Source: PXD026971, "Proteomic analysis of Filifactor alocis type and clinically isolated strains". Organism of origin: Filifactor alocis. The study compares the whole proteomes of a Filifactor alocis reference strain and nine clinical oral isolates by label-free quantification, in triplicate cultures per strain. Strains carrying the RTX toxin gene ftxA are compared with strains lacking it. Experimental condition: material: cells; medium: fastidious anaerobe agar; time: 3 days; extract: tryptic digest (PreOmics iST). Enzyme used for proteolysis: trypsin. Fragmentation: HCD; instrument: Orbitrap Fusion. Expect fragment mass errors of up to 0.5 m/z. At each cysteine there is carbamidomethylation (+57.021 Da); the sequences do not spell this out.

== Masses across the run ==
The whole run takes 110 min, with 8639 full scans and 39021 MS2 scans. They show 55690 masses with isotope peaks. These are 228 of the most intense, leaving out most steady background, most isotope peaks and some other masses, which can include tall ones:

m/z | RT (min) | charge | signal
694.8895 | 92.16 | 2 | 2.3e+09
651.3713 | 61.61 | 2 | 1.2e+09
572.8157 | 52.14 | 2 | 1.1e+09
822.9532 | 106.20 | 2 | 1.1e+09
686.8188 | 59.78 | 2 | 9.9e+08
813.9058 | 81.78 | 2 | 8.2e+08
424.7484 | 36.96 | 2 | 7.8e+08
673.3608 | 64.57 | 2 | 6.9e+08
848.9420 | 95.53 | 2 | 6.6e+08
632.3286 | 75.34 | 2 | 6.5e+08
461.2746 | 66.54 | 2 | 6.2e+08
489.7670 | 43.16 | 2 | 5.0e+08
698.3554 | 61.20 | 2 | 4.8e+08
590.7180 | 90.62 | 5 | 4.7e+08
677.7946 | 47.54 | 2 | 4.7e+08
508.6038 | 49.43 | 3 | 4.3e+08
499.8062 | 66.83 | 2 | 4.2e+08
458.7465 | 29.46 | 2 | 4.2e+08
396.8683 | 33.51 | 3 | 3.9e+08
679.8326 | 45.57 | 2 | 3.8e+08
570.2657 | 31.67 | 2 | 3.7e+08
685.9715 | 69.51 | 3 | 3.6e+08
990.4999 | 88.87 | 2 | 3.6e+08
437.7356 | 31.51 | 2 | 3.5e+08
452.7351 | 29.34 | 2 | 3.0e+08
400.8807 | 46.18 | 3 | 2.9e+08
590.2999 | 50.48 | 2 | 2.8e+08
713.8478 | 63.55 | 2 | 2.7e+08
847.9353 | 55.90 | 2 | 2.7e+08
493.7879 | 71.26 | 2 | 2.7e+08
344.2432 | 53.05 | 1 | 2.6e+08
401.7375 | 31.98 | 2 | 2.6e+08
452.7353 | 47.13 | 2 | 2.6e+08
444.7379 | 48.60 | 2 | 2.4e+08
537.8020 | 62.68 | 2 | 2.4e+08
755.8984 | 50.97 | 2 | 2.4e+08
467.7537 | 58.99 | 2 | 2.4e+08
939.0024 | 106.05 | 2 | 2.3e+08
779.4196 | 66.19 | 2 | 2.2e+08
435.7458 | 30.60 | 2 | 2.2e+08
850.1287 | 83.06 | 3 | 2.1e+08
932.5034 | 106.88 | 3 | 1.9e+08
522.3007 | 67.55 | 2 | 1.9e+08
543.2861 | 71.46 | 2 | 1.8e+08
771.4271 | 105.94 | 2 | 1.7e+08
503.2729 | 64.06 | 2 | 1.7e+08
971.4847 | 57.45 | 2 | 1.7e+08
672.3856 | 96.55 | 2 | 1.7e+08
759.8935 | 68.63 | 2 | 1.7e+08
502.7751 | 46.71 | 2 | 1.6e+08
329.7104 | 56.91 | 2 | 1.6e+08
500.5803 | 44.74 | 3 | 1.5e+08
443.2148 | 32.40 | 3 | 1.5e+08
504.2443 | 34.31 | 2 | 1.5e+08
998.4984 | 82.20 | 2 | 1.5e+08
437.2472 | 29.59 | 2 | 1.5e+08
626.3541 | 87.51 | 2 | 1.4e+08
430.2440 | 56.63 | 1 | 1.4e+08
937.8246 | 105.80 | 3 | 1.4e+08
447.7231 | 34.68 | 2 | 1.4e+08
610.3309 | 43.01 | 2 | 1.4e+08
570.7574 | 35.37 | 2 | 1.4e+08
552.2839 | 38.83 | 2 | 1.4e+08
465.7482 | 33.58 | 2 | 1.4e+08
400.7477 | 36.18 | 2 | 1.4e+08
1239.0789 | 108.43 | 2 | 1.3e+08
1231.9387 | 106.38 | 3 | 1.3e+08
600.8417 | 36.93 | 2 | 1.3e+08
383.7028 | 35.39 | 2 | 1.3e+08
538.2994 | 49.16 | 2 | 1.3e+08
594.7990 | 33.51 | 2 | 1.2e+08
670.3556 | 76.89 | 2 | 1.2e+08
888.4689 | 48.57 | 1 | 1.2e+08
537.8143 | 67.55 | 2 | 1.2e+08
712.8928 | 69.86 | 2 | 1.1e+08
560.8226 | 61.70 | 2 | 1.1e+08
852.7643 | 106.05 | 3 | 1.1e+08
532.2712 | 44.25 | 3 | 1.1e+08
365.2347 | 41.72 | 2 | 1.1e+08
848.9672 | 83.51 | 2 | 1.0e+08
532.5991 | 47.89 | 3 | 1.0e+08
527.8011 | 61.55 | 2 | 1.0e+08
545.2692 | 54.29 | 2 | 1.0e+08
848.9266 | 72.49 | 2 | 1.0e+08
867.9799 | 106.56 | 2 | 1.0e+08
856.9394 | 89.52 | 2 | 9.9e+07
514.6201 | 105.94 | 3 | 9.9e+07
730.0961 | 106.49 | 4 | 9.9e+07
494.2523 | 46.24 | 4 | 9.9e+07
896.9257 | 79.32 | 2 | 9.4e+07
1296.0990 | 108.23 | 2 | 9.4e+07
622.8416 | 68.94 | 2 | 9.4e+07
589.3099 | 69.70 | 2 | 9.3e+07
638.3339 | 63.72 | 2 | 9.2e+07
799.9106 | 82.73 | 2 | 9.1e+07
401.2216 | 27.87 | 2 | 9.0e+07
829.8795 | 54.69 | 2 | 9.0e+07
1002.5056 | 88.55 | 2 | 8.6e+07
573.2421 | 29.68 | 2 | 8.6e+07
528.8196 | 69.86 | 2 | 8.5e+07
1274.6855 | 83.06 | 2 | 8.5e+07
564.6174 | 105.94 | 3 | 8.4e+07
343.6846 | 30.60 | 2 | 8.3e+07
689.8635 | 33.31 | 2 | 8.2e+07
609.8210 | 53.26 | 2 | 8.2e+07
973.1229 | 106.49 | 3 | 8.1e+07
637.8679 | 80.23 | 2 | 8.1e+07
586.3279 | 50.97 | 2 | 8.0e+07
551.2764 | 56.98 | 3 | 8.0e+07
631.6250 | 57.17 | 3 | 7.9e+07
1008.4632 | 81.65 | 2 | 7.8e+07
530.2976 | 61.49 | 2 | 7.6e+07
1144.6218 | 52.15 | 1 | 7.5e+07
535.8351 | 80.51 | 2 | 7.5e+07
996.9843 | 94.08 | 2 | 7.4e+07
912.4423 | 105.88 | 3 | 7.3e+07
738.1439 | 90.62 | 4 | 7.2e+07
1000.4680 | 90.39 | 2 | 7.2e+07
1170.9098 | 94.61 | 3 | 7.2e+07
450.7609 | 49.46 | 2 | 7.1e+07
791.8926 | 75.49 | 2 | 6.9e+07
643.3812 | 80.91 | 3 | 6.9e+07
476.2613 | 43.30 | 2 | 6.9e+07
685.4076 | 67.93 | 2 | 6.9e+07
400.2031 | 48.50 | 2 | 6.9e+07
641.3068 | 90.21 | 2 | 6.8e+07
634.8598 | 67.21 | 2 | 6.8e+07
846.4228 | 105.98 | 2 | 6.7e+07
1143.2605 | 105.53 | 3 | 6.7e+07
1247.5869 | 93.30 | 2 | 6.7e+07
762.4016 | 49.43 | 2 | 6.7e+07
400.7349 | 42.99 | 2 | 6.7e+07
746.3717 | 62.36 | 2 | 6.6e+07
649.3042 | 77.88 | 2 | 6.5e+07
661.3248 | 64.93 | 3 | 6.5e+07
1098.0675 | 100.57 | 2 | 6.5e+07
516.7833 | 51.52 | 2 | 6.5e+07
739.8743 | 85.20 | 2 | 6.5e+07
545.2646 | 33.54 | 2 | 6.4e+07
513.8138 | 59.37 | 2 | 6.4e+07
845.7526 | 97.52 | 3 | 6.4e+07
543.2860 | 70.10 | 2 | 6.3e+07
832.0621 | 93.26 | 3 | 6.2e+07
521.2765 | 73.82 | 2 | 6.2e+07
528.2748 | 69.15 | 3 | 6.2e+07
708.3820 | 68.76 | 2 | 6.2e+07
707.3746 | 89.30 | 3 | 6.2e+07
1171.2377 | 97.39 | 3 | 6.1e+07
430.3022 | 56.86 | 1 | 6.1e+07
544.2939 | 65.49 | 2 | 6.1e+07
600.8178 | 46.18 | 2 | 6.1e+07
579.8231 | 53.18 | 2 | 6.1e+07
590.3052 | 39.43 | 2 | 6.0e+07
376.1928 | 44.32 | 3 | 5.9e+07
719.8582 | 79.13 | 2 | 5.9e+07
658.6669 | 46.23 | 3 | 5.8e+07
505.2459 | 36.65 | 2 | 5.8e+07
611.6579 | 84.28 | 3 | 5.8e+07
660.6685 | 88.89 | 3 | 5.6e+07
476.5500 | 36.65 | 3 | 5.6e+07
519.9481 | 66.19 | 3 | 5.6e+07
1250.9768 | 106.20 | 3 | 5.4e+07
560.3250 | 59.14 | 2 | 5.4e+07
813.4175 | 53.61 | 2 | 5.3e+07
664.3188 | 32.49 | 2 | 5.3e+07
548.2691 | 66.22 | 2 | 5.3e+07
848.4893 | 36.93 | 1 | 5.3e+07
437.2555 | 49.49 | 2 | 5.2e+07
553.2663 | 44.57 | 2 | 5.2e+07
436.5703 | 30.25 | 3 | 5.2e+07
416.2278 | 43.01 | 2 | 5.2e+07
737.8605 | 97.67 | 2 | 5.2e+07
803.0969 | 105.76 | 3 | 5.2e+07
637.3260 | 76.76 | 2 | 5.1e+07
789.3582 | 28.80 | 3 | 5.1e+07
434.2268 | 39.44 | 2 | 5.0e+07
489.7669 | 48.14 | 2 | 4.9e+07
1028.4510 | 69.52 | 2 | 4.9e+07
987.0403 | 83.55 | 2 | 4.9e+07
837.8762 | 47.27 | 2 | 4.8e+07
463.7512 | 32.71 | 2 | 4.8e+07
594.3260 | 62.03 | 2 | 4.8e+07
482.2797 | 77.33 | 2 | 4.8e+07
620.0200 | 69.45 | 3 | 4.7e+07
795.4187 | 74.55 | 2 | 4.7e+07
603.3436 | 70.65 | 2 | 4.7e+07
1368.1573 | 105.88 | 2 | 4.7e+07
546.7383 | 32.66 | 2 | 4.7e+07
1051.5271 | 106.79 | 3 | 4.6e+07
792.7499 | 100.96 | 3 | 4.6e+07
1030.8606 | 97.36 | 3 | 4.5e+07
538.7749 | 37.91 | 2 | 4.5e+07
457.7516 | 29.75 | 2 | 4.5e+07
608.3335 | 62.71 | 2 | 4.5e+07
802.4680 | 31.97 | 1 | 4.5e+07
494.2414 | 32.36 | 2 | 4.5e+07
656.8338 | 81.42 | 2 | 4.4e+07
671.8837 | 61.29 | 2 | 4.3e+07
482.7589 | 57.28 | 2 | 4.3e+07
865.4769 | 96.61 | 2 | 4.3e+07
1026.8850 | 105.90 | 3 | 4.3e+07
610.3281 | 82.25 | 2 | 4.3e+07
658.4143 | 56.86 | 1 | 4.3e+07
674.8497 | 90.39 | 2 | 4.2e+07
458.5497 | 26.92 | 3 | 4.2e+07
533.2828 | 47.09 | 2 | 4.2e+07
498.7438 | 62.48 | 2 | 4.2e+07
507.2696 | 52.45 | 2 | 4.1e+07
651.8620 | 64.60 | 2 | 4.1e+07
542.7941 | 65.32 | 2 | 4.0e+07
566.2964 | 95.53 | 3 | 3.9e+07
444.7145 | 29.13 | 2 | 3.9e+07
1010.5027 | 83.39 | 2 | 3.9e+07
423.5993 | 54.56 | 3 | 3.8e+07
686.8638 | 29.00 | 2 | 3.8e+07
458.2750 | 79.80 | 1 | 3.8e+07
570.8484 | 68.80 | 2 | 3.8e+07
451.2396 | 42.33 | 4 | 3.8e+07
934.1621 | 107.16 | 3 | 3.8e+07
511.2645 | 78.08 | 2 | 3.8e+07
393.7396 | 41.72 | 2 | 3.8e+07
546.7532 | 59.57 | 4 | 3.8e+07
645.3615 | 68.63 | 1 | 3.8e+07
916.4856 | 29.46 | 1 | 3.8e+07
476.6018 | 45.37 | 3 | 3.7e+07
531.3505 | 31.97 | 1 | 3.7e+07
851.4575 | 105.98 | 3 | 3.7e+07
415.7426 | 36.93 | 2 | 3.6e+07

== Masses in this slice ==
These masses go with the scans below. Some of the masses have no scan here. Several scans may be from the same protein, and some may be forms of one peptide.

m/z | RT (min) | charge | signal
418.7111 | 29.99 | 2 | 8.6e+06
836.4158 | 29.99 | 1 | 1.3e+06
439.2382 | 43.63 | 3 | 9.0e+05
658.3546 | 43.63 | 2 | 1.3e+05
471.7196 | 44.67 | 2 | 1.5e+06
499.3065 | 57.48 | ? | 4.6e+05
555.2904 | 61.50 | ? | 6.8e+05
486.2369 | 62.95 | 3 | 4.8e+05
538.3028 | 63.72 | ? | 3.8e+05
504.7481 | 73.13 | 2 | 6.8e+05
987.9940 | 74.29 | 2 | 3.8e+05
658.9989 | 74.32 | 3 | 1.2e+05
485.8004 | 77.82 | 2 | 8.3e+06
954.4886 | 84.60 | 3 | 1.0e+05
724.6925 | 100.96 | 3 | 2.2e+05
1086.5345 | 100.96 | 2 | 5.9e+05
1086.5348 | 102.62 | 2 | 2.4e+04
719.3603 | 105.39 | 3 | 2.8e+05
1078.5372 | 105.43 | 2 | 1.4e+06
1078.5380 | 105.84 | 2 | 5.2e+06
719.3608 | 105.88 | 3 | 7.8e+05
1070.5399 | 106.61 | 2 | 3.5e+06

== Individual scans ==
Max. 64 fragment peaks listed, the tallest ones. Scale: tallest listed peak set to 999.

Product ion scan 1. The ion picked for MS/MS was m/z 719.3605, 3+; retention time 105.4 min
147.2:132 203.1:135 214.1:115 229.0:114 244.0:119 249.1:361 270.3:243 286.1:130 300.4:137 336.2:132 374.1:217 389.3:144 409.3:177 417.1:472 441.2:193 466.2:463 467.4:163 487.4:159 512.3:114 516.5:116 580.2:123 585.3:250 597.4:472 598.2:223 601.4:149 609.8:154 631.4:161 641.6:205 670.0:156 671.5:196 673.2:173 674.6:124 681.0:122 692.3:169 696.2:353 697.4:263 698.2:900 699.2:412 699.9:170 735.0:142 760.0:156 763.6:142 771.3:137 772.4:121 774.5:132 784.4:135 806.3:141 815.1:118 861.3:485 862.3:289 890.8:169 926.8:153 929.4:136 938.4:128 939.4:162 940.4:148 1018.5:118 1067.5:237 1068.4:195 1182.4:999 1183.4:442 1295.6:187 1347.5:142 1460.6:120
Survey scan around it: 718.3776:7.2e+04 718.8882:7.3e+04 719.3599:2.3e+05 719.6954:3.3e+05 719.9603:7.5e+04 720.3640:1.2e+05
Best match: IM(+15.99)GVPAIYIDEELVMGFDK [very high, 99%]
Annotated peaks:
147.2 132 y1
203.1 135 none
214.1 115 none
229.0 114 none
244.0 119 y2-H2O or b2-NH3
249.1 361 none
270.3 243 none
286.1 130 none
300.4 137 none
336.2 132 none
374.1 217 none
389.3 144 none
409.3 177 y3
417.1 472 b4
441.2 193 none
466.2 463 y4
467.4 163 y4 M+1
487.4 159 none
512.3 114 none
516.5 116 none
580.2 123 y5-NH3
585.3 250 b6
597.4 472 y5
598.2 223 y5 M+1
601.4 149 none
609.8 154 b11++
631.4 161 none
641.6 205 none
670.0 156 none
671.5 196 none
673.2 173 none
674.6 124 b12++
681.0 122 none
692.3 169 none
696.2 353 y6
697.4 263 none
698.2 900 b7
699.2 412 b7 M+1
699.9 170 none
735.0 142 none
760.0 156 none
763.6 142 none
771.3 137 b14-H2O++
772.4 121 none
774.5 132 none
784.4 135 none
806.3 141 none
815.1 118 none
861.3 485 b8
862.3 289 b8 M+1
890.8 169 none
926.8 153 none
929.4 136 none
938.4 128 y8
939.4 162 none
940.4 148 none
1018.5 118 none
1067.5 237 y9
1068.4 195 y9 M+1
1182.4 999 y10
1183.4 442 y10 M+1
1295.6 187 y11
1347.5 142 b12
1460.6 120 b13

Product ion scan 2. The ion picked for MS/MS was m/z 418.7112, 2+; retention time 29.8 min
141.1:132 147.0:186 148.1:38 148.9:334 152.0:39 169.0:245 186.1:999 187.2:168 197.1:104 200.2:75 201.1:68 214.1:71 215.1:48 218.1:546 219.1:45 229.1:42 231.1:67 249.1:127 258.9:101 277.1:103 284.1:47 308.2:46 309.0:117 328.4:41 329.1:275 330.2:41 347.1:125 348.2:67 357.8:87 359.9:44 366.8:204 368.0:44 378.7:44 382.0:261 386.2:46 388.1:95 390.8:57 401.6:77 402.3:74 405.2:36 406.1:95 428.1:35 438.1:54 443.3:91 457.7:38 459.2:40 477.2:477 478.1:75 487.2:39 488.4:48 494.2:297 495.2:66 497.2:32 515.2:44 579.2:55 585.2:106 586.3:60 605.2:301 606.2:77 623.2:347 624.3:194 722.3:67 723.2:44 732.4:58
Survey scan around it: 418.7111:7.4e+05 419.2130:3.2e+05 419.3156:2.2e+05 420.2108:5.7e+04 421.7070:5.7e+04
Best match: NVEFEAK [very high, 99%]
Annotated peaks:
141.1 132 none
147.0 186 y1
148.1 38 none
148.9 334 none
152.0 39 none
169.0 245 none
186.1 999 a2
187.2 168 none
197.1 104 b2-NH3
200.2 75 none
201.1 68 none
214.1 71 b2
215.1 48 none
218.1 546 y2
219.1 45 none
229.1 42 none
231.1 67 none
249.1 127 none
258.9 101 none
277.1 103 none
284.1 47 none
308.2 46 none
309.0 117 none
328.4 41 none
329.1 275 y3-H2O
330.2 41 none
347.1 125 y3
348.2 67 none
357.8 87 none
359.9 44 none
366.8 204 none
368.0 44 none
378.7 44 none
382.0 261 none
386.2 46 none
388.1 95 none
390.8 57 none
401.6 77 none
402.3 74 none
405.2 36 none
406.1 95 none
428.1 35 none
438.1 54 none
443.3 91 none
457.7 38 none
459.2 40 none
477.2 477 y4-NH3
478.1 75 y4-NH3 M+1
487.2 39 none
488.4 48 none
494.2 297 y4
495.2 66 y4 M+1
497.2 32 none
515.2 44 none
579.2 55 none
585.2 106 none
586.3 60 none
605.2 301 none
606.2 77 none
623.2 347 y5
624.3 194 none
722.3 67 y6
723.2 44 none
732.4 58 none

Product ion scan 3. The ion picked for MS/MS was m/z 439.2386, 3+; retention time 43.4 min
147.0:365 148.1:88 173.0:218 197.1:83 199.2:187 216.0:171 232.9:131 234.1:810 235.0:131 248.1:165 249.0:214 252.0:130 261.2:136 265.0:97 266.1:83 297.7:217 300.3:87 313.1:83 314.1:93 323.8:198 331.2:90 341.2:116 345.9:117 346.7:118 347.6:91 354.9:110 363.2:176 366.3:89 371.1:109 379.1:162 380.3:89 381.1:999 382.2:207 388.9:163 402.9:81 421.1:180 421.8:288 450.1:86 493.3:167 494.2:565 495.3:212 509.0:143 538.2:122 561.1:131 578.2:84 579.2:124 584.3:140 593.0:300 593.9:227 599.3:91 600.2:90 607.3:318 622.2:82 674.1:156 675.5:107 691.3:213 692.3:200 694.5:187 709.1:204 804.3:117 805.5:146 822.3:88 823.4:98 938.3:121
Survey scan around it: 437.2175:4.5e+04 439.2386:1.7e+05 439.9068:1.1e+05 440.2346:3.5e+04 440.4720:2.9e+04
Best match: IQHNESLLFSK [very high, 99%]
Annotated peaks:
147.0 365 y1
148.1 88 none
173.0 218 none
197.1 83 none
199.2 187 none
216.0 171 y2-H2O
232.9 131 none
234.1 810 y2
235.0 131 none
248.1 165 none
249.0 214 none
252.0 130 none
261.2 136 none
265.0 97 none
266.1 83 none
297.7 217 none
300.3 87 none
313.1 83 none
314.1 93 none
323.8 198 none
331.2 90 none
341.2 116 none
345.9 117 none
346.7 118 none
347.6 91 none
354.9 110 none
363.2 176 none
366.3 89 none
371.1 109 none
379.1 162 b3
380.3 89 none
381.1 999 y3
382.2 207 y3 M+1
388.9 163 none
402.9 81 none
421.1 180 none
421.8 288 none
450.1 86 none
493.3 167 b4
494.2 565 y4
495.3 212 y4 M+1
509.0 143 none
538.2 122 none
561.1 131 none
578.2 84 none
579.2 124 none
584.3 140 none
593.0 300 y10-H2O++
593.9 227 none
599.3 91 none
600.2 90 none
607.3 318 y5
622.2 82 b5
674.1 156 none
675.5 107 none
691.3 213 none
692.3 200 none
694.5 187 y6
709.1 204 b6
804.3 117 none
805.5 146 none
822.3 88 b7
823.4 98 y7
938.3 121 none

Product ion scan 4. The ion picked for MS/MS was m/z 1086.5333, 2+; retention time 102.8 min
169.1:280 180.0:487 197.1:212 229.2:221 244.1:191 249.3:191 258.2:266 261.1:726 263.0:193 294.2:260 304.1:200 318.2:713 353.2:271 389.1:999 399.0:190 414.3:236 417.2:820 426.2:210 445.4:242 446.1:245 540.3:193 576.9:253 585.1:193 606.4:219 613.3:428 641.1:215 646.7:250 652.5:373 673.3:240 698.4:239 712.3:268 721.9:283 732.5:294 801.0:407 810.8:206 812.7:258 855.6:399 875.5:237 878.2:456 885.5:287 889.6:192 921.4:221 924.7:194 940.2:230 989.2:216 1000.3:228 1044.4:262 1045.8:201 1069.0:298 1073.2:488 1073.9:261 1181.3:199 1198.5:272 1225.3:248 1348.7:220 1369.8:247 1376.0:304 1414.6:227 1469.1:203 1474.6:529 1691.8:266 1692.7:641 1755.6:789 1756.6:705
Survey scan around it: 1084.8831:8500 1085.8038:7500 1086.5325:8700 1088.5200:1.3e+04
Relative to scan 1, the neutral mass is about 15.99 Da heavier. Recurring here: that scan's b4 and b7. Shifted by that mass: scan 1's y5 to 613.3, y6 to 712.3, y10 to 1198.5.
Best match: IM(+15.99)GVPAIYIDEELVM(+15.99)GFDK [high, 90%]
Annotated peaks:
169.1 280 none
180.0 487 none
197.1 212 none
229.2 221 none
244.1 191 y2-H2O or b2-NH3
249.3 191 none
258.2 266 none
261.1 726 b2
263.0 193 none
294.2 260 none
304.1 200 none
318.2 713 b3
353.2 271 none
389.1 999 a4
399.0 190 none
414.3 236 none
417.2 820 b4
426.2 210 none
445.4 242 none
446.1 245 none
540.3 193 none
576.9 253 none
585.1 193 none
606.4 219 none
613.3 428 y5
641.1 215 none
646.7 250 none
652.5 373 none
673.3 240 none
698.4 239 b7
712.3 268 y6
721.9 283 none
732.5 294 none
801.0 407 none
810.8 206 none
812.7 258 none
855.6 399 none
875.5 237 none
878.2 456 y15++
885.5 287 none
889.6 192 none
921.4 221 none
924.7 194 none
940.2 230 none
989.2 216 none
1000.3 228 none
1044.4 262 none
1045.8 201 none
1069.0 298 none
1073.2 488 none
1073.9 261 none
1181.3 199 none
1198.5 272 y10
1225.3 248 none
1348.7 220 none
1369.8 247 none
1376.0 304 none
1414.6 227 none
1469.1 203 none
1474.6 529 y12
1691.8 266 none
1692.7 641 none
1755.6 789 none
1756.6 705 none

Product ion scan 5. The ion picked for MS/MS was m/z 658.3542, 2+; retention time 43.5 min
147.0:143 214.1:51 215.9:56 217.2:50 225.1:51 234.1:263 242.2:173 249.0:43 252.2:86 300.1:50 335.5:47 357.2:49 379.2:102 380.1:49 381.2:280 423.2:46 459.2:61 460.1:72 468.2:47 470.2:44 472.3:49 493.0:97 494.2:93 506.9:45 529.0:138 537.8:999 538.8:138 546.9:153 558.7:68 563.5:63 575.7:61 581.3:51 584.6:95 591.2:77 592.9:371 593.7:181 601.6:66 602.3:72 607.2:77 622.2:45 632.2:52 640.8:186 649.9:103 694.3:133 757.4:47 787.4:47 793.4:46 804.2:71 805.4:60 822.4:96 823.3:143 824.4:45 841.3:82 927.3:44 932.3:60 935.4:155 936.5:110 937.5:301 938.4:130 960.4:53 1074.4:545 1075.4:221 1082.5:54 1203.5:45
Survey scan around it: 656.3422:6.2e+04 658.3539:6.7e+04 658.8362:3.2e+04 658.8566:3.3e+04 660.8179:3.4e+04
The same neutral mass as scan 3, at another charge and at about the same time. Recurring here: scan 3's b5, b7, y1, y2, y3, y4, y6 and y7.
Best match: IQHNESLLFSK [very high, 99%]
Annotated peaks:
147.0 143 y1
214.1 51 a2
215.9 56 none
217.2 50 none
225.1 51 b2-NH3
234.1 263 y2
242.2 173 b2
249.0 43 none
252.2 86 none
300.1 50 none
335.5 47 none
357.2 49 none
379.2 102 b3
380.1 49 none
381.2 280 y3
423.2 46 none
459.2 61 none
460.1 72 none
468.2 47 none
470.2 44 none
472.3 49 none
493.0 97 none
494.2 93 y4
506.9 45 none
529.0 138 none
537.8 999 y9++
538.8 138 none
546.9 153 none
558.7 68 none
563.5 63 none
575.7 61 none
581.3 51 none
584.6 95 none
591.2 77 none
592.9 371 y10-H2O++
593.7 181 none
601.6 66 none
602.3 72 none
607.2 77 none
622.2 45 b5
632.2 52 none
640.8 186 none
649.9 103 none
694.3 133 y6
757.4 47 none
787.4 47 none
793.4 46 none
804.2 71 b7-H2O
805.4 60 none
822.4 96 b7
823.3 143 y7
824.4 45 y7 M+1
841.3 82 none
927.3 44 none
932.3 60 none
935.4 155 b8
936.5 110 b8 M+1
937.5 301 y8
938.4 130 y8 M+1
960.4 53 none
1074.4 545 y9
1075.4 221 y9 M+1
1082.5 54 b9
1203.5 45 none

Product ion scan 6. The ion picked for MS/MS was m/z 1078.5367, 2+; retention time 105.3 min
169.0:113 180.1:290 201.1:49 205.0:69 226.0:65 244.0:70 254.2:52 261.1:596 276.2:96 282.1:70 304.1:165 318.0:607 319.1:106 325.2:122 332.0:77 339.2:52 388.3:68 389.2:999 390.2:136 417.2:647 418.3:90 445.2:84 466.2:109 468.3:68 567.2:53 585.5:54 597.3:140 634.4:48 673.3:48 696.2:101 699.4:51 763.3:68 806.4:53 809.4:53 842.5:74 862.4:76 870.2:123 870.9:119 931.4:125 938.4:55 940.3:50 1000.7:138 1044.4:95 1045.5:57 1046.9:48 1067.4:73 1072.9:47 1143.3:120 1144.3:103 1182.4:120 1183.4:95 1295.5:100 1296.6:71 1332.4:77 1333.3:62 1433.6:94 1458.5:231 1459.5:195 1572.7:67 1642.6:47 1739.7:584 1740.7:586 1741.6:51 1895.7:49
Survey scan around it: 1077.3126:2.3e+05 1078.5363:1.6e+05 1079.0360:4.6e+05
Same neutral mass as scan 1, in a different charge state and at about the same time. The peaks in common include that scan's b6, y4, y5, y6, y8, y9, y10 and y11.
Best match: IM(+15.99)GVPAIYIDEELVMGFDK [very high, 99%]
Annotated peaks:
169.0 113 none
180.1 290 none
201.1 49 none
205.0 69 none
226.0 65 none
244.0 70 none
254.2 52 none
261.1 596 b2
276.2 96 none
282.1 70 none
304.1 165 none
318.0 607 b3
319.1 106 none
325.2 122 none
332.0 77 none
339.2 52 none
388.3 68 none
389.2 999 a4
390.2 136 none
417.2 647 b4
418.3 90 b4 M+1
445.2 84 none
466.2 109 y4
468.3 68 none
567.2 53 b6-H2O
585.5 54 b6
597.3 140 y5
634.4 48 none
673.3 48 none
696.2 101 y6
699.4 51 none
763.3 68 none
806.4 53 none
809.4 53 y7
842.5 74 none
862.4 76 none
870.2 123 y15++
870.9 119 none
931.4 125 none
938.4 55 y8
940.3 50 none
1000.7 138 none
1044.4 95 none
1045.5 57 none
1046.9 48 none
1067.4 73 y9
1072.9 47 none
1143.3 120 none
1144.3 103 none
1182.4 120 y10
1183.4 95 y10 M+1
1295.5 100 y11
1296.6 71 y11 M+1
1332.4 77 none
1333.3 62 none
1433.6 94 none
1458.5 231 y12
1459.5 195 y12 M+1
1572.7 67 none
1642.6 47 y14
1739.7 584 y15
1740.7 586 y15 M+1
1741.6 51 none
1895.7 49 y17

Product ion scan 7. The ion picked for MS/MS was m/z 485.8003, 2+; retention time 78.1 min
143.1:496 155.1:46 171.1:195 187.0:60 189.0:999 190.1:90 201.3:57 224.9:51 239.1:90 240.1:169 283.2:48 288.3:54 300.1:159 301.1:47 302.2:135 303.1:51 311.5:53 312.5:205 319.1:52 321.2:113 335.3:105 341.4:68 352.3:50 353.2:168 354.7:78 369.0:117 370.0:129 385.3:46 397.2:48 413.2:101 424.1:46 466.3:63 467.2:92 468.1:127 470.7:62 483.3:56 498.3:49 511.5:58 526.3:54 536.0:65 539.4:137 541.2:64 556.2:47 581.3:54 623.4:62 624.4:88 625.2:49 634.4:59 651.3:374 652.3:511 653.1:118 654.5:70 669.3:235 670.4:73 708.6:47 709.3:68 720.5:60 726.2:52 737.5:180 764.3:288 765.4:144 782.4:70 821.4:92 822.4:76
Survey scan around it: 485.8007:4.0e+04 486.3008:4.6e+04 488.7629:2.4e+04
Best match: QKIDALLGL [very high, 99%]
Annotated peaks:
143.1 496 none
155.1 46 none
171.1 195 y2-H2O
187.0 60 none
189.0 999 y2
190.1 90 none
201.3 57 none
224.9 51 none
239.1 90 b2-H2O
240.1 169 b2-NH3
283.2 48 none
288.3 54 none
300.1 159 none
301.1 47 none
302.2 135 y3
303.1 51 none
311.5 53 none
312.5 205 none
319.1 52 none
321.2 113 none
335.3 105 b6++
341.4 68 none
352.3 50 b3-H2O
353.2 168 b3-NH3
354.7 78 none
369.0 117 none
370.0 129 b3
385.3 46 none
397.2 48 none
413.2 101 none
424.1 46 none
466.3 63 none
467.2 92 b4-H2O
468.1 127 none
470.7 62 none
483.3 56 none
498.3 49 none
511.5 58 none
526.3 54 none
536.0 65 none
539.4 137 b5-NH3
541.2 64 none
556.2 47 b5
581.3 54 none
623.4 62 none
624.4 88 none
625.2 49 none
634.4 59 none
651.3 374 b6-H2O
652.3 511 b6-NH3
653.1 118 b6-NH3 M+1
654.5 70 none
669.3 235 b6
670.4 73 b6 M+1
708.6 47 none
709.3 68 none
720.5 60 none
726.2 52 none
737.5 180 none
764.3 288 b7-H2O
765.4 144 none
782.4 70 b7
821.4 92 b8-H2O
822.4 76 none

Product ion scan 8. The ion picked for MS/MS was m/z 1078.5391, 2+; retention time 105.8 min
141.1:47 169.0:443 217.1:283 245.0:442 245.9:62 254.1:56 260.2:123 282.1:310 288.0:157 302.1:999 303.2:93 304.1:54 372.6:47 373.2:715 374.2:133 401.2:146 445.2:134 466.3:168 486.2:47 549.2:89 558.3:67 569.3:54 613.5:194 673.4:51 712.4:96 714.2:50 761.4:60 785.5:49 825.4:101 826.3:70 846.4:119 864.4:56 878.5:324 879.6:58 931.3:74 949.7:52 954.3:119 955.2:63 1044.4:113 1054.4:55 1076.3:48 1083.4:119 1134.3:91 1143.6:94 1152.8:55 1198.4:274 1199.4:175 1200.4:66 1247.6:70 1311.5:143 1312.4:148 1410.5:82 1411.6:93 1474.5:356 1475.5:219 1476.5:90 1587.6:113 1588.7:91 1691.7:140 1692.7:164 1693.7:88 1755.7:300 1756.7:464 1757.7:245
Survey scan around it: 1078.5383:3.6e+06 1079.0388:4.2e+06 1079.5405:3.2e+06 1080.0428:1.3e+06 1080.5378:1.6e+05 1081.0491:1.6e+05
Against scan 4, this peptide measures about 15.99 Da lighter. Recurring here: scan 4's y5, y6, y10, y12 and y15++. Moved by the same mass: that scan's b2 to 245.0, b3 to 302.1, b4 to 401.2.
Best match: IMGVPAIYIDEELVM(+15.99)GFDK [very high, 99%]
Annotated peaks:
141.1 47 none
169.0 443 none
217.1 283 a2
245.0 442 b2
245.9 62 none
254.1 56 none
260.2 123 none
282.1 310 none
288.0 157 none
302.1 999 b3
303.2 93 none
304.1 54 none
372.6 47 none
373.2 715 a4
374.2 133 none
401.2 146 b4
445.2 134 none
466.3 168 y4
486.2 47 none
549.2 89 none
558.3 67 none
569.3 54 b6
613.5 194 y5
673.4 51 none
712.4 96 y6
714.2 50 none
761.4 60 none
785.5 49 y13-H2O++
825.4 101 y7
826.3 70 y7 M+1
846.4 119 none
864.4 56 none
878.5 324 y15++
879.6 58 none
931.3 74 none
949.7 52 none
954.3 119 y8
955.2 63 y8 M+1
1044.4 113 none
1054.4 55 none
1076.3 48 none
1083.4 119 y9
1134.3 91 none
1143.6 94 none
1152.8 55 none
1198.4 274 y10
1199.4 175 y10 M+1
1200.4 66 none
1247.6 70 none
1311.5 143 y11
1312.4 148 none
1410.5 82 none
1411.6 93 none
1474.5 356 y12
1475.5 219 y12 M+1
1476.5 90 none
1587.6 113 y13
1588.7 91 y13 M+1
1691.7 140 none
1692.7 164 none
1693.7 88 none
1755.7 300 y15
1756.7 464 none
1757.7 245 none

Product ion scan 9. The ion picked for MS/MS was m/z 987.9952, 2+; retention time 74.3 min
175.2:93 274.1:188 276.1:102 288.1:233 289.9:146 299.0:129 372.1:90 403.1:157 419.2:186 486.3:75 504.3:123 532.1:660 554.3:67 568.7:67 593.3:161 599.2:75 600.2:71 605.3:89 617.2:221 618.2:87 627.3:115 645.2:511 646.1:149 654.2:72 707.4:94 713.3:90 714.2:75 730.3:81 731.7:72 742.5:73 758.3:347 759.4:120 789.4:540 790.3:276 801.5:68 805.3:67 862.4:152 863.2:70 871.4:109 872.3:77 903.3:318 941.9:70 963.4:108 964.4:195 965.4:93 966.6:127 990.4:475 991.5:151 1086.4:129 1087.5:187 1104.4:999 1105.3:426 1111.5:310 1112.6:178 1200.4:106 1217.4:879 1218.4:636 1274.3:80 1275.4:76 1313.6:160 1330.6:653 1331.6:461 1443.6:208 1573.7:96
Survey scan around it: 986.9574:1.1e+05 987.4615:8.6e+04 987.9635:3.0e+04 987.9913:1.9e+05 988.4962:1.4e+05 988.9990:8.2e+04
Best match: LCEEILLNSNPSTTDLR [very high, 99%]
Annotated peaks:
175.2 93 y1
274.1 188 b2
276.1 102 none
288.1 233 y2
289.9 146 none
299.0 129 none
372.1 90 none
403.1 157 b3 or y3
419.2 186 none
486.3 75 y4-H2O
504.3 123 y4
532.1 660 b4
554.3 67 none
568.7 67 none
593.3 161 none
599.2 75 none
600.2 71 none
605.3 89 y5
617.2 221 a5
618.2 87 none
627.3 115 b5-H2O
645.2 511 b5
646.1 149 b5 M+1
654.2 72 none
707.4 94 none
713.3 90 y13-H2O++
714.2 75 none
730.3 81 a6
731.7 72 none
742.5 73 none
758.3 347 b6
759.4 120 b6 M+1
789.4 540 y7
790.3 276 y7 M+1
801.5 68 none
805.3 67 none
862.4 152 none
863.2 70 none
871.4 109 b7
872.3 77 b7 M+1
903.3 318 y8
941.9 70 none
963.4 108 none
964.4 195 none
965.4 93 none
966.6 127 none
990.4 475 y9
991.5 151 y9 M+1
1086.4 129 y10-H2O
1087.5 187 y10-NH3
1104.4 999 y10
1105.3 426 y10 M+1
1111.5 310 none
1112.6 178 none
1200.4 106 y11-NH3
1217.4 879 y11
1218.4 636 y11 M+1
1274.3 80 none
1275.4 76 none
1313.6 160 y12-NH3
1330.6 653 y12
1331.6 461 y12 M+1
1443.6 208 y13
1573.7 96 none

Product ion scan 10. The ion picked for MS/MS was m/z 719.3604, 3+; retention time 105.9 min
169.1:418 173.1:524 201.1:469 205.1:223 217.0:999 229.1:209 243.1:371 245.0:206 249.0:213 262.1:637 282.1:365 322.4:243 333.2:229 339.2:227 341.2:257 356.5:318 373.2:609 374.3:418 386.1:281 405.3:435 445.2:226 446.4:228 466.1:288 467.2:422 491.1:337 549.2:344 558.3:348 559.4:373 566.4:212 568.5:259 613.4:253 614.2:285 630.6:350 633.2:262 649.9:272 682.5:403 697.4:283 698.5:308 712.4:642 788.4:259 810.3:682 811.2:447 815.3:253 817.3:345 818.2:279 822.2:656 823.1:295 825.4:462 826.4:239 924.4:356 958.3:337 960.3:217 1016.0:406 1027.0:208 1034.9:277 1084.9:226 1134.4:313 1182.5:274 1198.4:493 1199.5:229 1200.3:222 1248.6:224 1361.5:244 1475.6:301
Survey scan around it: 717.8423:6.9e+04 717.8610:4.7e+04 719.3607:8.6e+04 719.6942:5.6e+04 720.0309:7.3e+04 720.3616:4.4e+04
The same neutral mass as scan 8, in a different charge state and at about the same time. Recurring here: that scan's y4, y5, y6, y7 and y10.
Best match: IMGVPAIYIDEELVM(+15.99)GFDK [very high, 99%]
Annotated peaks:
169.1 418 none
173.1 524 none
201.1 469 none
205.1 223 y3++
217.0 999 a2
229.1 209 none
243.1 371 none
245.0 206 none
249.0 213 none
262.1 637 y2
282.1 365 none
322.4 243 none
333.2 229 none
339.2 227 none
341.2 257 none
356.5 318 none
373.2 609 none
374.3 418 none
386.1 281 none
405.3 435 none
445.2 226 none
446.4 228 none
466.1 288 y4
467.2 422 none
491.1 337 none
549.2 344 none
558.3 348 none
559.4 373 none
566.4 212 none
568.5 259 none
613.4 253 y5
614.2 285 none
630.6 350 none
633.2 262 none
649.9 272 none
682.5 403 b7
697.4 283 none
698.5 308 none
712.4 642 y6
788.4 259 none
810.3 682 none
811.2 447 none
815.3 253 none
817.3 345 none
818.2 279 none
822.2 656 none
823.1 295 none
825.4 462 y7
826.4 239 y7 M+1
924.4 356 none
958.3 337 none
960.3 217 none
1016.0 406 none
1027.0 208 none
1034.9 277 none
1084.9 226 none
1134.4 313 none
1182.5 274 none
1198.4 493 y10
1199.5 229 y10 M+1
1200.3 222 none
1248.6 224 none
1361.5 244 none
1475.6 301 none

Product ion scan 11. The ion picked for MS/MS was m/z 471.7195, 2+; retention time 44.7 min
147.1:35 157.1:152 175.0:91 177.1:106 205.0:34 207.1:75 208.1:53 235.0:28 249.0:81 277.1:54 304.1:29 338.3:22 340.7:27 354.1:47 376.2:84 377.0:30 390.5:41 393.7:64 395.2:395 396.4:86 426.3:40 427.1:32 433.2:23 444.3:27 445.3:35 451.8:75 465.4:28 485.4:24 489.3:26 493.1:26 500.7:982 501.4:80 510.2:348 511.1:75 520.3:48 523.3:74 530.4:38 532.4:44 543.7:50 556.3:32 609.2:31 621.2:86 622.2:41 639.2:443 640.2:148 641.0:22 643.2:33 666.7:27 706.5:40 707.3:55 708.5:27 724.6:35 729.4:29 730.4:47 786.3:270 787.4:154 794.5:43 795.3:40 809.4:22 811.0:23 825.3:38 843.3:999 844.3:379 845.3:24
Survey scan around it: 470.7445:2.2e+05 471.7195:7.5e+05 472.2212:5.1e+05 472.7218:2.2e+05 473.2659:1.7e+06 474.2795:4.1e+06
Best match: VGFEDGYR [very high, 99%]
Annotated peaks:
147.1 35 none
157.1 152 b2
175.0 91 y1
177.1 106 none
205.0 34 none
207.1 75 none
208.1 53 none
235.0 28 none
249.0 81 none
277.1 54 none
304.1 29 b3
338.3 22 none
340.7 27 none
354.1 47 none
376.2 84 none
377.0 30 none
390.5 41 none
393.7 64 none
395.2 395 y3
396.4 86 none
426.3 40 none
427.1 32 none
433.2 23 b4
444.3 27 none
445.3 35 none
451.8 75 none
465.4 28 none
485.4 24 none
489.3 26 none
493.1 26 y4-NH3
500.7 982 none
501.4 80 none
510.2 348 y4
511.1 75 y4 M+1
520.3 48 none
523.3 74 none
530.4 38 none
532.4 44 none
543.7 50 none
556.3 32 none
609.2 31 none
621.2 86 y5-H2O
622.2 41 none
639.2 443 y5
640.2 148 y5 M+1
641.0 22 none
643.2 33 none
666.7 27 none
706.5 40 none
707.3 55 none
708.5 27 none
724.6 35 none
729.4 29 none
730.4 47 none
786.3 270 y6
787.4 154 y6 M+1
794.5 43 none
795.3 40 none
809.4 22 none
811.0 23 none
825.3 38 y7-H2O
843.3 999 y7
844.3 379 y7 M+1
845.3 24 none

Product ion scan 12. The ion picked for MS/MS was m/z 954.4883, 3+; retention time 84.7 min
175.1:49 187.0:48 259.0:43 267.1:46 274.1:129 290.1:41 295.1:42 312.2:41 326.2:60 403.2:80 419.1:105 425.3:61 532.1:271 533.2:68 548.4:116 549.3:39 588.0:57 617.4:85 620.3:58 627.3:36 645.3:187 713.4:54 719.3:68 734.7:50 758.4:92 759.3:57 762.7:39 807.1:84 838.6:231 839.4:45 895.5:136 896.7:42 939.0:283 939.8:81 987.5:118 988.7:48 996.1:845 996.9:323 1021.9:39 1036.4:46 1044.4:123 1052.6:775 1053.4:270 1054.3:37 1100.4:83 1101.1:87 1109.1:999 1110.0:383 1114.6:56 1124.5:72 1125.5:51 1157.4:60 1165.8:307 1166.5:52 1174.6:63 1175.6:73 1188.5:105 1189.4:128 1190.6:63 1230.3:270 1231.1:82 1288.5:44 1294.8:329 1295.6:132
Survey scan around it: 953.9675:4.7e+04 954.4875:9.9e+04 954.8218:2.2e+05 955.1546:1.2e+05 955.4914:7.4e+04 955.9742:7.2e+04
Compared with scan 9, the neutral mass is about 886.47 Da heavier. Shared peaks include that scan's b2, b4, b5, b6 and y1. Moved by the same mass: scan 9's y2 to 1174.6 (y9 here).
Best match: LCEEILLNSNPSTTDLRQNDFLIR [very high, 99%]
Annotated peaks:
175.1 49 y1
187.0 48 none
259.0 43 none
267.1 46 none
274.1 129 b2
290.1 41 none
295.1 42 none
312.2 41 none
326.2 60 none
403.2 80 b3
419.1 105 none
425.3 61 none
532.1 271 b4
533.2 68 b4 M+1
548.4 116 y4
549.3 39 y4 M+1
588.0 57 y9++
617.4 85 a5
620.3 58 none
627.3 36 b5-H2O
645.3 187 b5
713.4 54 none
719.3 68 none
734.7 50 none
758.4 92 b6
759.3 57 b6 M+1
762.7 39 none
807.1 84 none
838.6 231 y14++
839.4 45 none
895.5 136 y15++
896.7 42 none
939.0 283 y16++
939.8 81 none
987.5 118 none
988.7 48 none
996.1 845 y17++
996.9 323 none
1021.9 39 none
1036.4 46 none
1044.4 123 none
1052.6 775 y18++
1053.4 270 none
1054.3 37 none
1100.4 83 b19++ or y19-H2O++
1101.1 87 none
1109.1 999 y19++
1110.0 383 none
1114.6 56 none
1124.5 72 none
1125.5 51 none
1157.4 60 none
1165.8 307 y20++
1166.5 52 none
1174.6 63 y9
1175.6 73 none
1188.5 105 none
1189.4 128 none
1190.6 63 none
1230.3 270 y21++
1231.1 82 none
1288.5 44 none
1294.8 329 y22++
1295.6 132 none

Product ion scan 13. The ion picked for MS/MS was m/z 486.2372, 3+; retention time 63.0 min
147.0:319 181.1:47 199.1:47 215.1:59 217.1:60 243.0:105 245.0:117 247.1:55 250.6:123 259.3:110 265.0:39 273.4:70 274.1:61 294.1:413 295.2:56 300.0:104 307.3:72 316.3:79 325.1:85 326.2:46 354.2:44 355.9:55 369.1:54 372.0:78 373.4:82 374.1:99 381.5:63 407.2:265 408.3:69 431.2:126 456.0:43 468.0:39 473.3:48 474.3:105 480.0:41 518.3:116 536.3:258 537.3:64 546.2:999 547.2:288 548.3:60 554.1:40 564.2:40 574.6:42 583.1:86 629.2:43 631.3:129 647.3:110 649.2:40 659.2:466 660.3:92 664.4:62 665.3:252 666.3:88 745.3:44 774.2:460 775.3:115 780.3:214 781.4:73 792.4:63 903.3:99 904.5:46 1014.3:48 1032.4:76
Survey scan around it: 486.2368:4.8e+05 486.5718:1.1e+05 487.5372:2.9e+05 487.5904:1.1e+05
Best match: EYRDLDEELFK [very high, 99%]
Annotated peaks:
147.0 319 y1
181.1 47 none
199.1 47 none
215.1 59 none
217.1 60 none
243.0 105 none
245.0 117 none
247.1 55 none
250.6 123 none
259.3 110 none
265.0 39 a2
273.4 70 none
274.1 61 none
294.1 413 y2
295.2 56 none
300.0 104 none
307.3 72 none
316.3 79 none
325.1 85 none
326.2 46 none
354.2 44 none
355.9 55 none
369.1 54 none
372.0 78 none
373.4 82 none
374.1 99 none
381.5 63 none
407.2 265 y3
408.3 69 y3 M+1
431.2 126 b3-H2O
456.0 43 none
468.0 39 none
473.3 48 none
474.3 105 none
480.0 41 none
518.3 116 y4-H2O
536.3 258 y4
537.3 64 y4 M+1
546.2 999 b4-H2O
547.2 288 none
548.3 60 none
554.1 40 none
564.2 40 b4
574.6 42 none
583.1 86 y9++
629.2 43 none
631.3 129 none
647.3 110 none
649.2 40 none
659.2 466 none
660.3 92 none
664.4 62 y10++
665.3 252 y5
666.3 88 y5 M+1
745.3 44 none
774.2 460 b6-H2O
775.3 115 b6-H2O M+1
780.3 214 y6
781.4 73 y6 M+1
792.4 63 b6
903.3 99 none
904.5 46 none
1014.3 48 none
1032.4 76 b8-H2O

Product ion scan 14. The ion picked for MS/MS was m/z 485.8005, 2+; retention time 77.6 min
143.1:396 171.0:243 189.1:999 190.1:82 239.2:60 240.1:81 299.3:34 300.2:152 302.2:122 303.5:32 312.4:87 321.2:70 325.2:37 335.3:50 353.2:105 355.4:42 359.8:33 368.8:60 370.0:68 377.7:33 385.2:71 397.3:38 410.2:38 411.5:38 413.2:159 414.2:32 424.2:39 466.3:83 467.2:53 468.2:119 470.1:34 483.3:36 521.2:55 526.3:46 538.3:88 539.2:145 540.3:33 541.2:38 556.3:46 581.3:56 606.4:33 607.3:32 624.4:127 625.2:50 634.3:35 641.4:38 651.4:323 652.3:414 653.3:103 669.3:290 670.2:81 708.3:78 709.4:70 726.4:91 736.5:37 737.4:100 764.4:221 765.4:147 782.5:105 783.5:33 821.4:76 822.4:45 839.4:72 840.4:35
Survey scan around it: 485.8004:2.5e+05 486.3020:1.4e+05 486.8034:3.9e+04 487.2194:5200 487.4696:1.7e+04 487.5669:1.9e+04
The same precursor as scan 7 and at about the same time. Recurring here: scan 7's b5, b6, b7, y2 and y3.
Best match: QKIDALLGL [very high, 99%]
Annotated peaks:
143.1 396 none
171.0 243 y2-H2O
189.1 999 y2
190.1 82 none
239.2 60 b2-H2O
240.1 81 b2-NH3
299.3 34 none
300.2 152 none
302.2 122 y3
303.5 32 none
312.4 87 none
321.2 70 none
325.2 37 none
335.3 50 none
353.2 105 b3-NH3
355.4 42 none
359.8 33 none
368.8 60 none
370.0 68 none
377.7 33 none
385.2 71 none
397.3 38 none
410.2 38 none
411.5 38 none
413.2 159 none
414.2 32 none
424.2 39 none
466.3 83 none
467.2 53 none
468.2 119 b4-NH3
470.1 34 none
483.3 36 none
521.2 55 none
526.3 46 none
538.3 88 b5-H2O
539.2 145 b5-NH3
540.3 33 b5-NH3 M+1
541.2 38 none
556.3 46 b5
581.3 56 none
606.4 33 none
607.3 32 none
624.4 127 none
625.2 50 none
634.3 35 none
641.4 38 none
651.4 323 b6-H2O
652.3 414 b6-NH3
653.3 103 b6-NH3 M+1
669.3 290 b6
670.2 81 b6 M+1
708.3 78 none
709.4 70 none
726.4 91 none
736.5 37 none
737.4 100 none
764.4 221 b7-H2O
765.4 147 none
782.5 105 b7
783.5 33 b7 M+1
821.4 76 b8-H2O
822.4 45 none
839.4 72 b8
840.4 35 b8 M+1

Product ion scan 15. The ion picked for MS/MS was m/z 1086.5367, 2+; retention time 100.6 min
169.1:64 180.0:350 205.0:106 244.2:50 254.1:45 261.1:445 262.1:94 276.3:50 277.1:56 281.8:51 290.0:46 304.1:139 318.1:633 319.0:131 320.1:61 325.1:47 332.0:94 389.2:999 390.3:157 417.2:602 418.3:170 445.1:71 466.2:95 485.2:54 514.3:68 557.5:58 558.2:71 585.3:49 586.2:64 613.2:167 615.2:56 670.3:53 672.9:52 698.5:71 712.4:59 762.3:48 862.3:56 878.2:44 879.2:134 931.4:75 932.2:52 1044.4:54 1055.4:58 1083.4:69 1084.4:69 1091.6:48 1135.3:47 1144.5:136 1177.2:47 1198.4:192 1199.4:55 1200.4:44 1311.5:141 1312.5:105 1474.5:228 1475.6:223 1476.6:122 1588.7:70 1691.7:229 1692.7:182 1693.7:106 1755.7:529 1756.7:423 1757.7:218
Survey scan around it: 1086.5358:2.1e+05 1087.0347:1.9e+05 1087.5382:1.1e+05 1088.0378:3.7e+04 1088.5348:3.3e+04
The same precursor as scan 4, but 2 min earlier. Recurring here: scan 4's b2, b3, b4, b7, y5, y6, y10 and y12.
Best match: IM(+15.99)GVPAIYIDEELVM(+15.99)GFDK [very high, 99%]
Annotated peaks:
169.1 64 none
180.0 350 none
205.0 106 none
244.2 50 none
254.1 45 none
261.1 445 b2
262.1 94 none
276.3 50 none
277.1 56 none
281.8 51 none
290.0 46 a3
304.1 139 none
318.1 633 b3
319.0 131 none
320.1 61 none
325.1 47 none
332.0 94 none
389.2 999 a4
390.3 157 none
417.2 602 b4
418.3 170 b4 M+1
445.1 71 none
466.2 95 y4
485.2 54 none
514.3 68 b5
557.5 58 none
558.2 71 none
585.3 49 b6
586.2 64 none
613.2 167 y5
615.2 56 none
670.3 53 a7
672.9 52 none
698.5 71 b7
712.4 59 y6
762.3 48 none
862.3 56 none
878.2 44 none
879.2 134 none
931.4 75 none
932.2 52 none
1044.4 54 none
1055.4 58 none
1083.4 69 y9
1084.4 69 none
1091.6 48 none
1135.3 47 none
1144.5 136 none
1177.2 47 none
1198.4 192 y10
1199.4 55 y10 M+1
1200.4 44 none
1311.5 141 y11
1312.5 105 y11 M+1
1474.5 228 y12
1475.6 223 y12 M+1
1476.6 122 none
1588.7 70 none
1691.7 229 none
1692.7 182 none
1693.7 106 none
1755.7 529 y15
1756.7 423 y15 M+1
1757.7 218 none

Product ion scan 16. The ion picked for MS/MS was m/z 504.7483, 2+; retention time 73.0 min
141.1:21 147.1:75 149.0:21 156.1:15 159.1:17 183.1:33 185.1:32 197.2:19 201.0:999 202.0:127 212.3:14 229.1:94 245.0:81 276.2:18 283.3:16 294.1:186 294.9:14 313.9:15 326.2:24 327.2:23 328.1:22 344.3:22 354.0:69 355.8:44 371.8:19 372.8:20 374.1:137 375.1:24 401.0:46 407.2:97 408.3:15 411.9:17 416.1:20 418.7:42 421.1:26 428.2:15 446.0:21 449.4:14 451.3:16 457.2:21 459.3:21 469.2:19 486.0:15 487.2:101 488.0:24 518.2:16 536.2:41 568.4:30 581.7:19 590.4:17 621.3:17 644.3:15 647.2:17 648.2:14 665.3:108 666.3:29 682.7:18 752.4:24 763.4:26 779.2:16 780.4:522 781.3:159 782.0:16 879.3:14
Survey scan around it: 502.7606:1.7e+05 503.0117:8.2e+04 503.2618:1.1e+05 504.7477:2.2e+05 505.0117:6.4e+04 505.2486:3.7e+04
Compared with scan 13, the neutral mass is about 448.21 Da lighter. Shared peaks include that scan's y1, y2, y3, y4, y5 and y6.
Best match: DLDEELFK [very high, 99%]
Annotated peaks:
141.1 21 none
147.1 75 y1
149.0 21 none
156.1 15 none
159.1 17 none
183.1 33 none
185.1 32 none
197.2 19 none
201.0 999 a2
202.0 127 none
212.3 14 none
229.1 94 b2
245.0 81 none
276.2 18 none
283.3 16 none
294.1 186 y2
294.9 14 none
313.9 15 none
326.2 24 b3-H2O
327.2 23 none
328.1 22 none
344.3 22 none
354.0 69 none
355.8 44 none
371.8 19 none
372.8 20 none
374.1 137 none
375.1 24 none
401.0 46 none
407.2 97 y3
408.3 15 y3 M+1
411.9 17 none
416.1 20 none
418.7 42 none
421.1 26 none
428.2 15 none
446.0 21 none
449.4 14 none
451.3 16 none
457.2 21 none
459.3 21 none
469.2 19 none
486.0 15 none
487.2 101 none
488.0 24 none
518.2 16 none
536.2 41 y4
568.4 30 none
581.7 19 none
590.4 17 none
621.3 17 none
644.3 15 none
647.2 17 none
648.2 14 none
665.3 108 y5
666.3 29 y5 M+1
682.7 18 none
752.4 24 none
763.4 26 y6-NH3
779.2 16 none
780.4 522 y6
781.3 159 y6 M+1
782.0 16 none
879.3 14 none

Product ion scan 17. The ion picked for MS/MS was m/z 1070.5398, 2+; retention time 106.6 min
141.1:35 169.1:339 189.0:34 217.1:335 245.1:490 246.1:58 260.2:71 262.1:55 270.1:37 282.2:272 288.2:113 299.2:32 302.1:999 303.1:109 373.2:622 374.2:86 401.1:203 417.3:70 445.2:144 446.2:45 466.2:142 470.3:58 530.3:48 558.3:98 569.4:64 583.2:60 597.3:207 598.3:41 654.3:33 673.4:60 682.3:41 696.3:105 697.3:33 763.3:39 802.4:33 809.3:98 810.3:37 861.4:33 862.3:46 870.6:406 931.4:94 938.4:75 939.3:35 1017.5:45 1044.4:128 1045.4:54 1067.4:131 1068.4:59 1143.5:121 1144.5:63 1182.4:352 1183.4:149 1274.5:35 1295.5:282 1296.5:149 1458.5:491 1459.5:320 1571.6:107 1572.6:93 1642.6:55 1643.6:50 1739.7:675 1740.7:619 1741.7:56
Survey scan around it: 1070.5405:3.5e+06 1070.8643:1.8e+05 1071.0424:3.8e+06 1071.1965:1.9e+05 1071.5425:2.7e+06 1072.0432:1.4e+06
Relative to scan 6, this peptide measures about 15.99 Da lighter. The peaks in common include scan 6's y8, y9, y10, y11, y12, y14, y15 and y15++. Shifted by that mass: scan 6's b2 to 245.1, b3 to 302.1, b4 to 401.1, b6 to 569.4.
Best match: IMGVPAIYIDEELVMGFDK [very high, 99%]
Annotated peaks:
141.1 35 none
169.1 339 none
189.0 34 none
217.1 335 a2
245.1 490 b2
246.1 58 none
260.2 71 none
262.1 55 y2
270.1 37 none
282.2 272 none
288.2 113 none
299.2 32 none
302.1 999 b3
303.1 109 none
373.2 622 a4
374.2 86 none
401.1 203 b4
417.3 70 none
445.2 144 none
446.2 45 none
466.2 142 y4
470.3 58 a5
530.3 48 none
558.3 98 none
569.4 64 b6
583.2 60 none
597.3 207 y5
598.3 41 y5 M+1
654.3 33 a7
673.4 60 none
682.3 41 b7
696.3 105 y6
697.3 33 y6 M+1
763.3 39 none
802.4 33 none
809.3 98 y7
810.3 37 y7 M+1
861.4 33 y15-H2O++
862.3 46 none
870.6 406 y15++
931.4 94 none
938.4 75 y8
939.3 35 y8 M+1
1017.5 45 none
1044.4 128 none
1045.4 54 none
1067.4 131 y9
1068.4 59 y9 M+1
1143.5 121 none
1144.5 63 none
1182.4 352 y10
1183.4 149 y10 M+1
1274.5 35 none
1295.5 282 y11
1296.5 149 y11 M+1
1458.5 491 y12
1459.5 320 y12 M+1
1571.6 107 y13
1572.6 93 y13 M+1
1642.6 55 y14
1643.6 50 y14 M+1
1739.7 675 y15
1740.7 619 y15 M+1
1741.7 56 none

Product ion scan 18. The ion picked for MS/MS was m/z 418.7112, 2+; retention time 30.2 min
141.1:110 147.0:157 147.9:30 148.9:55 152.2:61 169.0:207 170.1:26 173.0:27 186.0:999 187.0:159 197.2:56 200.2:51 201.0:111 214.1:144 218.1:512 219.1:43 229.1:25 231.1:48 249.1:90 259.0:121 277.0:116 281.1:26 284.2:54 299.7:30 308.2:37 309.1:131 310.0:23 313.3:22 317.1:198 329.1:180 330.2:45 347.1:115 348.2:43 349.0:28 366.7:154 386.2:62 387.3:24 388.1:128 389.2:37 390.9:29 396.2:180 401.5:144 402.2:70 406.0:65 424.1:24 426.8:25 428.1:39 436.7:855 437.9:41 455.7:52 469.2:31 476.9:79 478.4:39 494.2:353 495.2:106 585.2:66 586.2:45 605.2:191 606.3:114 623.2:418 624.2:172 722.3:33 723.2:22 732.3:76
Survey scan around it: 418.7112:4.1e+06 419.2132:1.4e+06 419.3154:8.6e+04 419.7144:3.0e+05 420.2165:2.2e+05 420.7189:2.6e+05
The same precursor as scan 2 and at about the same time. Recurring here: scan 2's b2, y1, y2, y3, y4, y5 and y6.
Best match: NVEFEAK [very high, 99%]
Annotated peaks:
141.1 110 none
147.0 157 y1
147.9 30 none
148.9 55 none
152.2 61 none
169.0 207 none
170.1 26 none
173.0 27 none
186.0 999 a2
187.0 159 none
197.2 56 none
200.2 51 none
201.0 111 y2-NH3
214.1 144 b2
218.1 512 y2
219.1 43 none
229.1 25 none
231.1 48 none
249.1 90 none
259.0 121 none
277.0 116 none
281.1 26 none
284.2 54 none
299.7 30 none
308.2 37 none
309.1 131 none
310.0 23 none
313.3 22 none
317.1 198 none
329.1 180 y3-H2O
330.2 45 none
347.1 115 y3
348.2 43 none
349.0 28 none
366.7 154 none
386.2 62 none
387.3 24 none
388.1 128 none
389.2 37 none
390.9 29 none
396.2 180 none
401.5 144 none
402.2 70 none
406.0 65 none
424.1 24 none
426.8 25 none
428.1 39 none
436.7 855 none
437.9 41 none
455.7 52 none
469.2 31 none
476.9 79 none
478.4 39 none
494.2 353 y4
495.2 106 y4 M+1
585.2 66 none
586.2 45 none
605.2 191 y5-H2O
606.3 114 none
623.2 418 y5
624.2 172 y5 M+1
722.3 33 y6
723.2 22 none
732.3 76 none

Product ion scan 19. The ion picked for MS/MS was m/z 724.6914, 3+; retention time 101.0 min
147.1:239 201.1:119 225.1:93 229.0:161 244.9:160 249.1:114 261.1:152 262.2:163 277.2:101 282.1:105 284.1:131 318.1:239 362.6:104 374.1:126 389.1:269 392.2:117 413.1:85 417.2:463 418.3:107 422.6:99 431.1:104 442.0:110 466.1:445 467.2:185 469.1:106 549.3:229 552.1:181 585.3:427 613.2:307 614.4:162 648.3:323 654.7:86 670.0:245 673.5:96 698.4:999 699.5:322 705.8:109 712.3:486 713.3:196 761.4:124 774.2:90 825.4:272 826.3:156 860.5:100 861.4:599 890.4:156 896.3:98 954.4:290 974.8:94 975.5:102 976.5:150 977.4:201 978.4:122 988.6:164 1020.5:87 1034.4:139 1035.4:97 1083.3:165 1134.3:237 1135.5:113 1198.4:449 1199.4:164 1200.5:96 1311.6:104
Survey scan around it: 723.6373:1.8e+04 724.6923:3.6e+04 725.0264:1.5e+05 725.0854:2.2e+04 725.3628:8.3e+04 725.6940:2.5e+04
Same neutral mass as scan 4, in a different charge state, but 2 min earlier. The peaks in common include that scan's b2, b3, b4, b7, y5, y6 and y10.
Best match: IM(+15.99)GVPAIYIDEELVM(+15.99)GFDK [very high, 99%]
Annotated peaks:
147.1 239 y1
201.1 119 none
225.1 93 none
229.0 161 none
244.9 160 none
249.1 114 none
261.1 152 b2
262.2 163 y2
277.2 101 none
282.1 105 none
284.1 131 none
318.1 239 b3
362.6 104 none
374.1 126 none
389.1 269 none
392.2 117 y3-NH3
413.1 85 none
417.2 463 b4
418.3 107 b4 M+1
422.6 99 none
431.1 104 none
442.0 110 none
466.1 445 y4
467.2 185 y4 M+1
469.1 106 none
549.3 229 none
552.1 181 none
585.3 427 b6
613.2 307 y5
614.4 162 y5 M+1
648.3 323 none
654.7 86 none
670.0 245 none
673.5 96 none
698.4 999 b7
699.5 322 b7 M+1
705.8 109 none
712.3 486 y6
713.3 196 y6 M+1
761.4 124 none
774.2 90 none
825.4 272 y7
826.3 156 y7 M+1
860.5 100 none
861.4 599 b8
890.4 156 none
896.3 98 none
954.4 290 y8
974.8 94 none
975.5 102 none
976.5 150 none
977.4 201 none
978.4 122 none
988.6 164 none
1020.5 87 none
1034.4 139 none
1035.4 97 none
1083.3 165 y9
1134.3 237 none
1135.5 113 none
1198.4 449 y10
1199.4 164 y10 M+1
1200.5 96 none
1311.6 104 y11

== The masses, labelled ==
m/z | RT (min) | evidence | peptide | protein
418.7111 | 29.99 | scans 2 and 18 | NVEFEAK | Glutaredoxin (D6GS98)
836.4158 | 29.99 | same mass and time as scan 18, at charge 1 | NVEFEAK | Glutaredoxin (D6GS98)
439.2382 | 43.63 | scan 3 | IQHNESLLFSK | Acetyltransferase, GNAT family (D6GPX9)
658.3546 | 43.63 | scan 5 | IQHNESLLFSK | Acetyltransferase, GNAT family (D6GPX9)
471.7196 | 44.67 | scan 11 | VGFEDGYR | Acetyltransferase, GNAT family (D6GPX9)
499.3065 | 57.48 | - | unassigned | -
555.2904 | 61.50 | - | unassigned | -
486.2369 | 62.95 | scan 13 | EYRDLDEELFK | Acetyltransferase, GNAT family (D6GPX9)
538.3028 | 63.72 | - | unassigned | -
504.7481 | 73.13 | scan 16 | DLDEELFK | Acetyltransferase, GNAT family (D6GPX9)
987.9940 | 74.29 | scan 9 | LCEEILLNSNPSTTDLR | Acetyltransferase, GNAT family (D6GPX9)
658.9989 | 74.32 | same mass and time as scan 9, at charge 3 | LCEEILLNSNPSTTDLR | Acetyltransferase, GNAT family (D6GPX9)
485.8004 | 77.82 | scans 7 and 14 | QKIDALLGL | Glutaredoxin (D6GS98)
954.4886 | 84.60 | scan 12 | LCEEILLNSNPSTTDLRQNDFLIR | Acetyltransferase, GNAT family (D6GPX9)
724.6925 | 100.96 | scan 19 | IM(+15.99)GVPAIYIDEELVM(+15.99)GFDK | Glutaredoxin (D6GS98)
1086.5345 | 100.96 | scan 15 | IM(+15.99)GVPAIYIDEELVM(+15.99)GFDK | Glutaredoxin (D6GS98)
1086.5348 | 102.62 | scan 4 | IM(+15.99)GVPAIYIDEELVM(+15.99)GFDK | Glutaredoxin (D6GS98)
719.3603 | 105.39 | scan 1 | IM(+15.99)GVPAIYIDEELVMGFDK | Glutaredoxin (D6GS98)
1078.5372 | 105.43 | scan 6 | IM(+15.99)GVPAIYIDEELVMGFDK | Glutaredoxin (D6GS98)
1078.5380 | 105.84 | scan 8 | IMGVPAIYIDEELVM(+15.99)GFDK | Glutaredoxin (D6GS98)
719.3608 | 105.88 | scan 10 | IMGVPAIYIDEELVM(+15.99)GFDK | Glutaredoxin (D6GS98)
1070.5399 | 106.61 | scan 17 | IMGVPAIYIDEELVMGFDK | Glutaredoxin (D6GS98)

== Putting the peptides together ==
- Scans 1, 2, 4, 6, 7, 8, 10, 14, 15, 17, 18 and 19: 3 peptides of Glutaredoxin (HMPREF0389_00455, D6GS98). These scans cover residues 26-32 and 49-76 of its 76 residues.
- Scans 3, 5, 9, 11, 12, 13 and 16: 6 peptides of Acetyltransferase, GNAT family (HMPREF0389_00752, D6GPX9). These scans cover residues 4-27, 51-61, 74-84 and 235-242 of its 254 residues.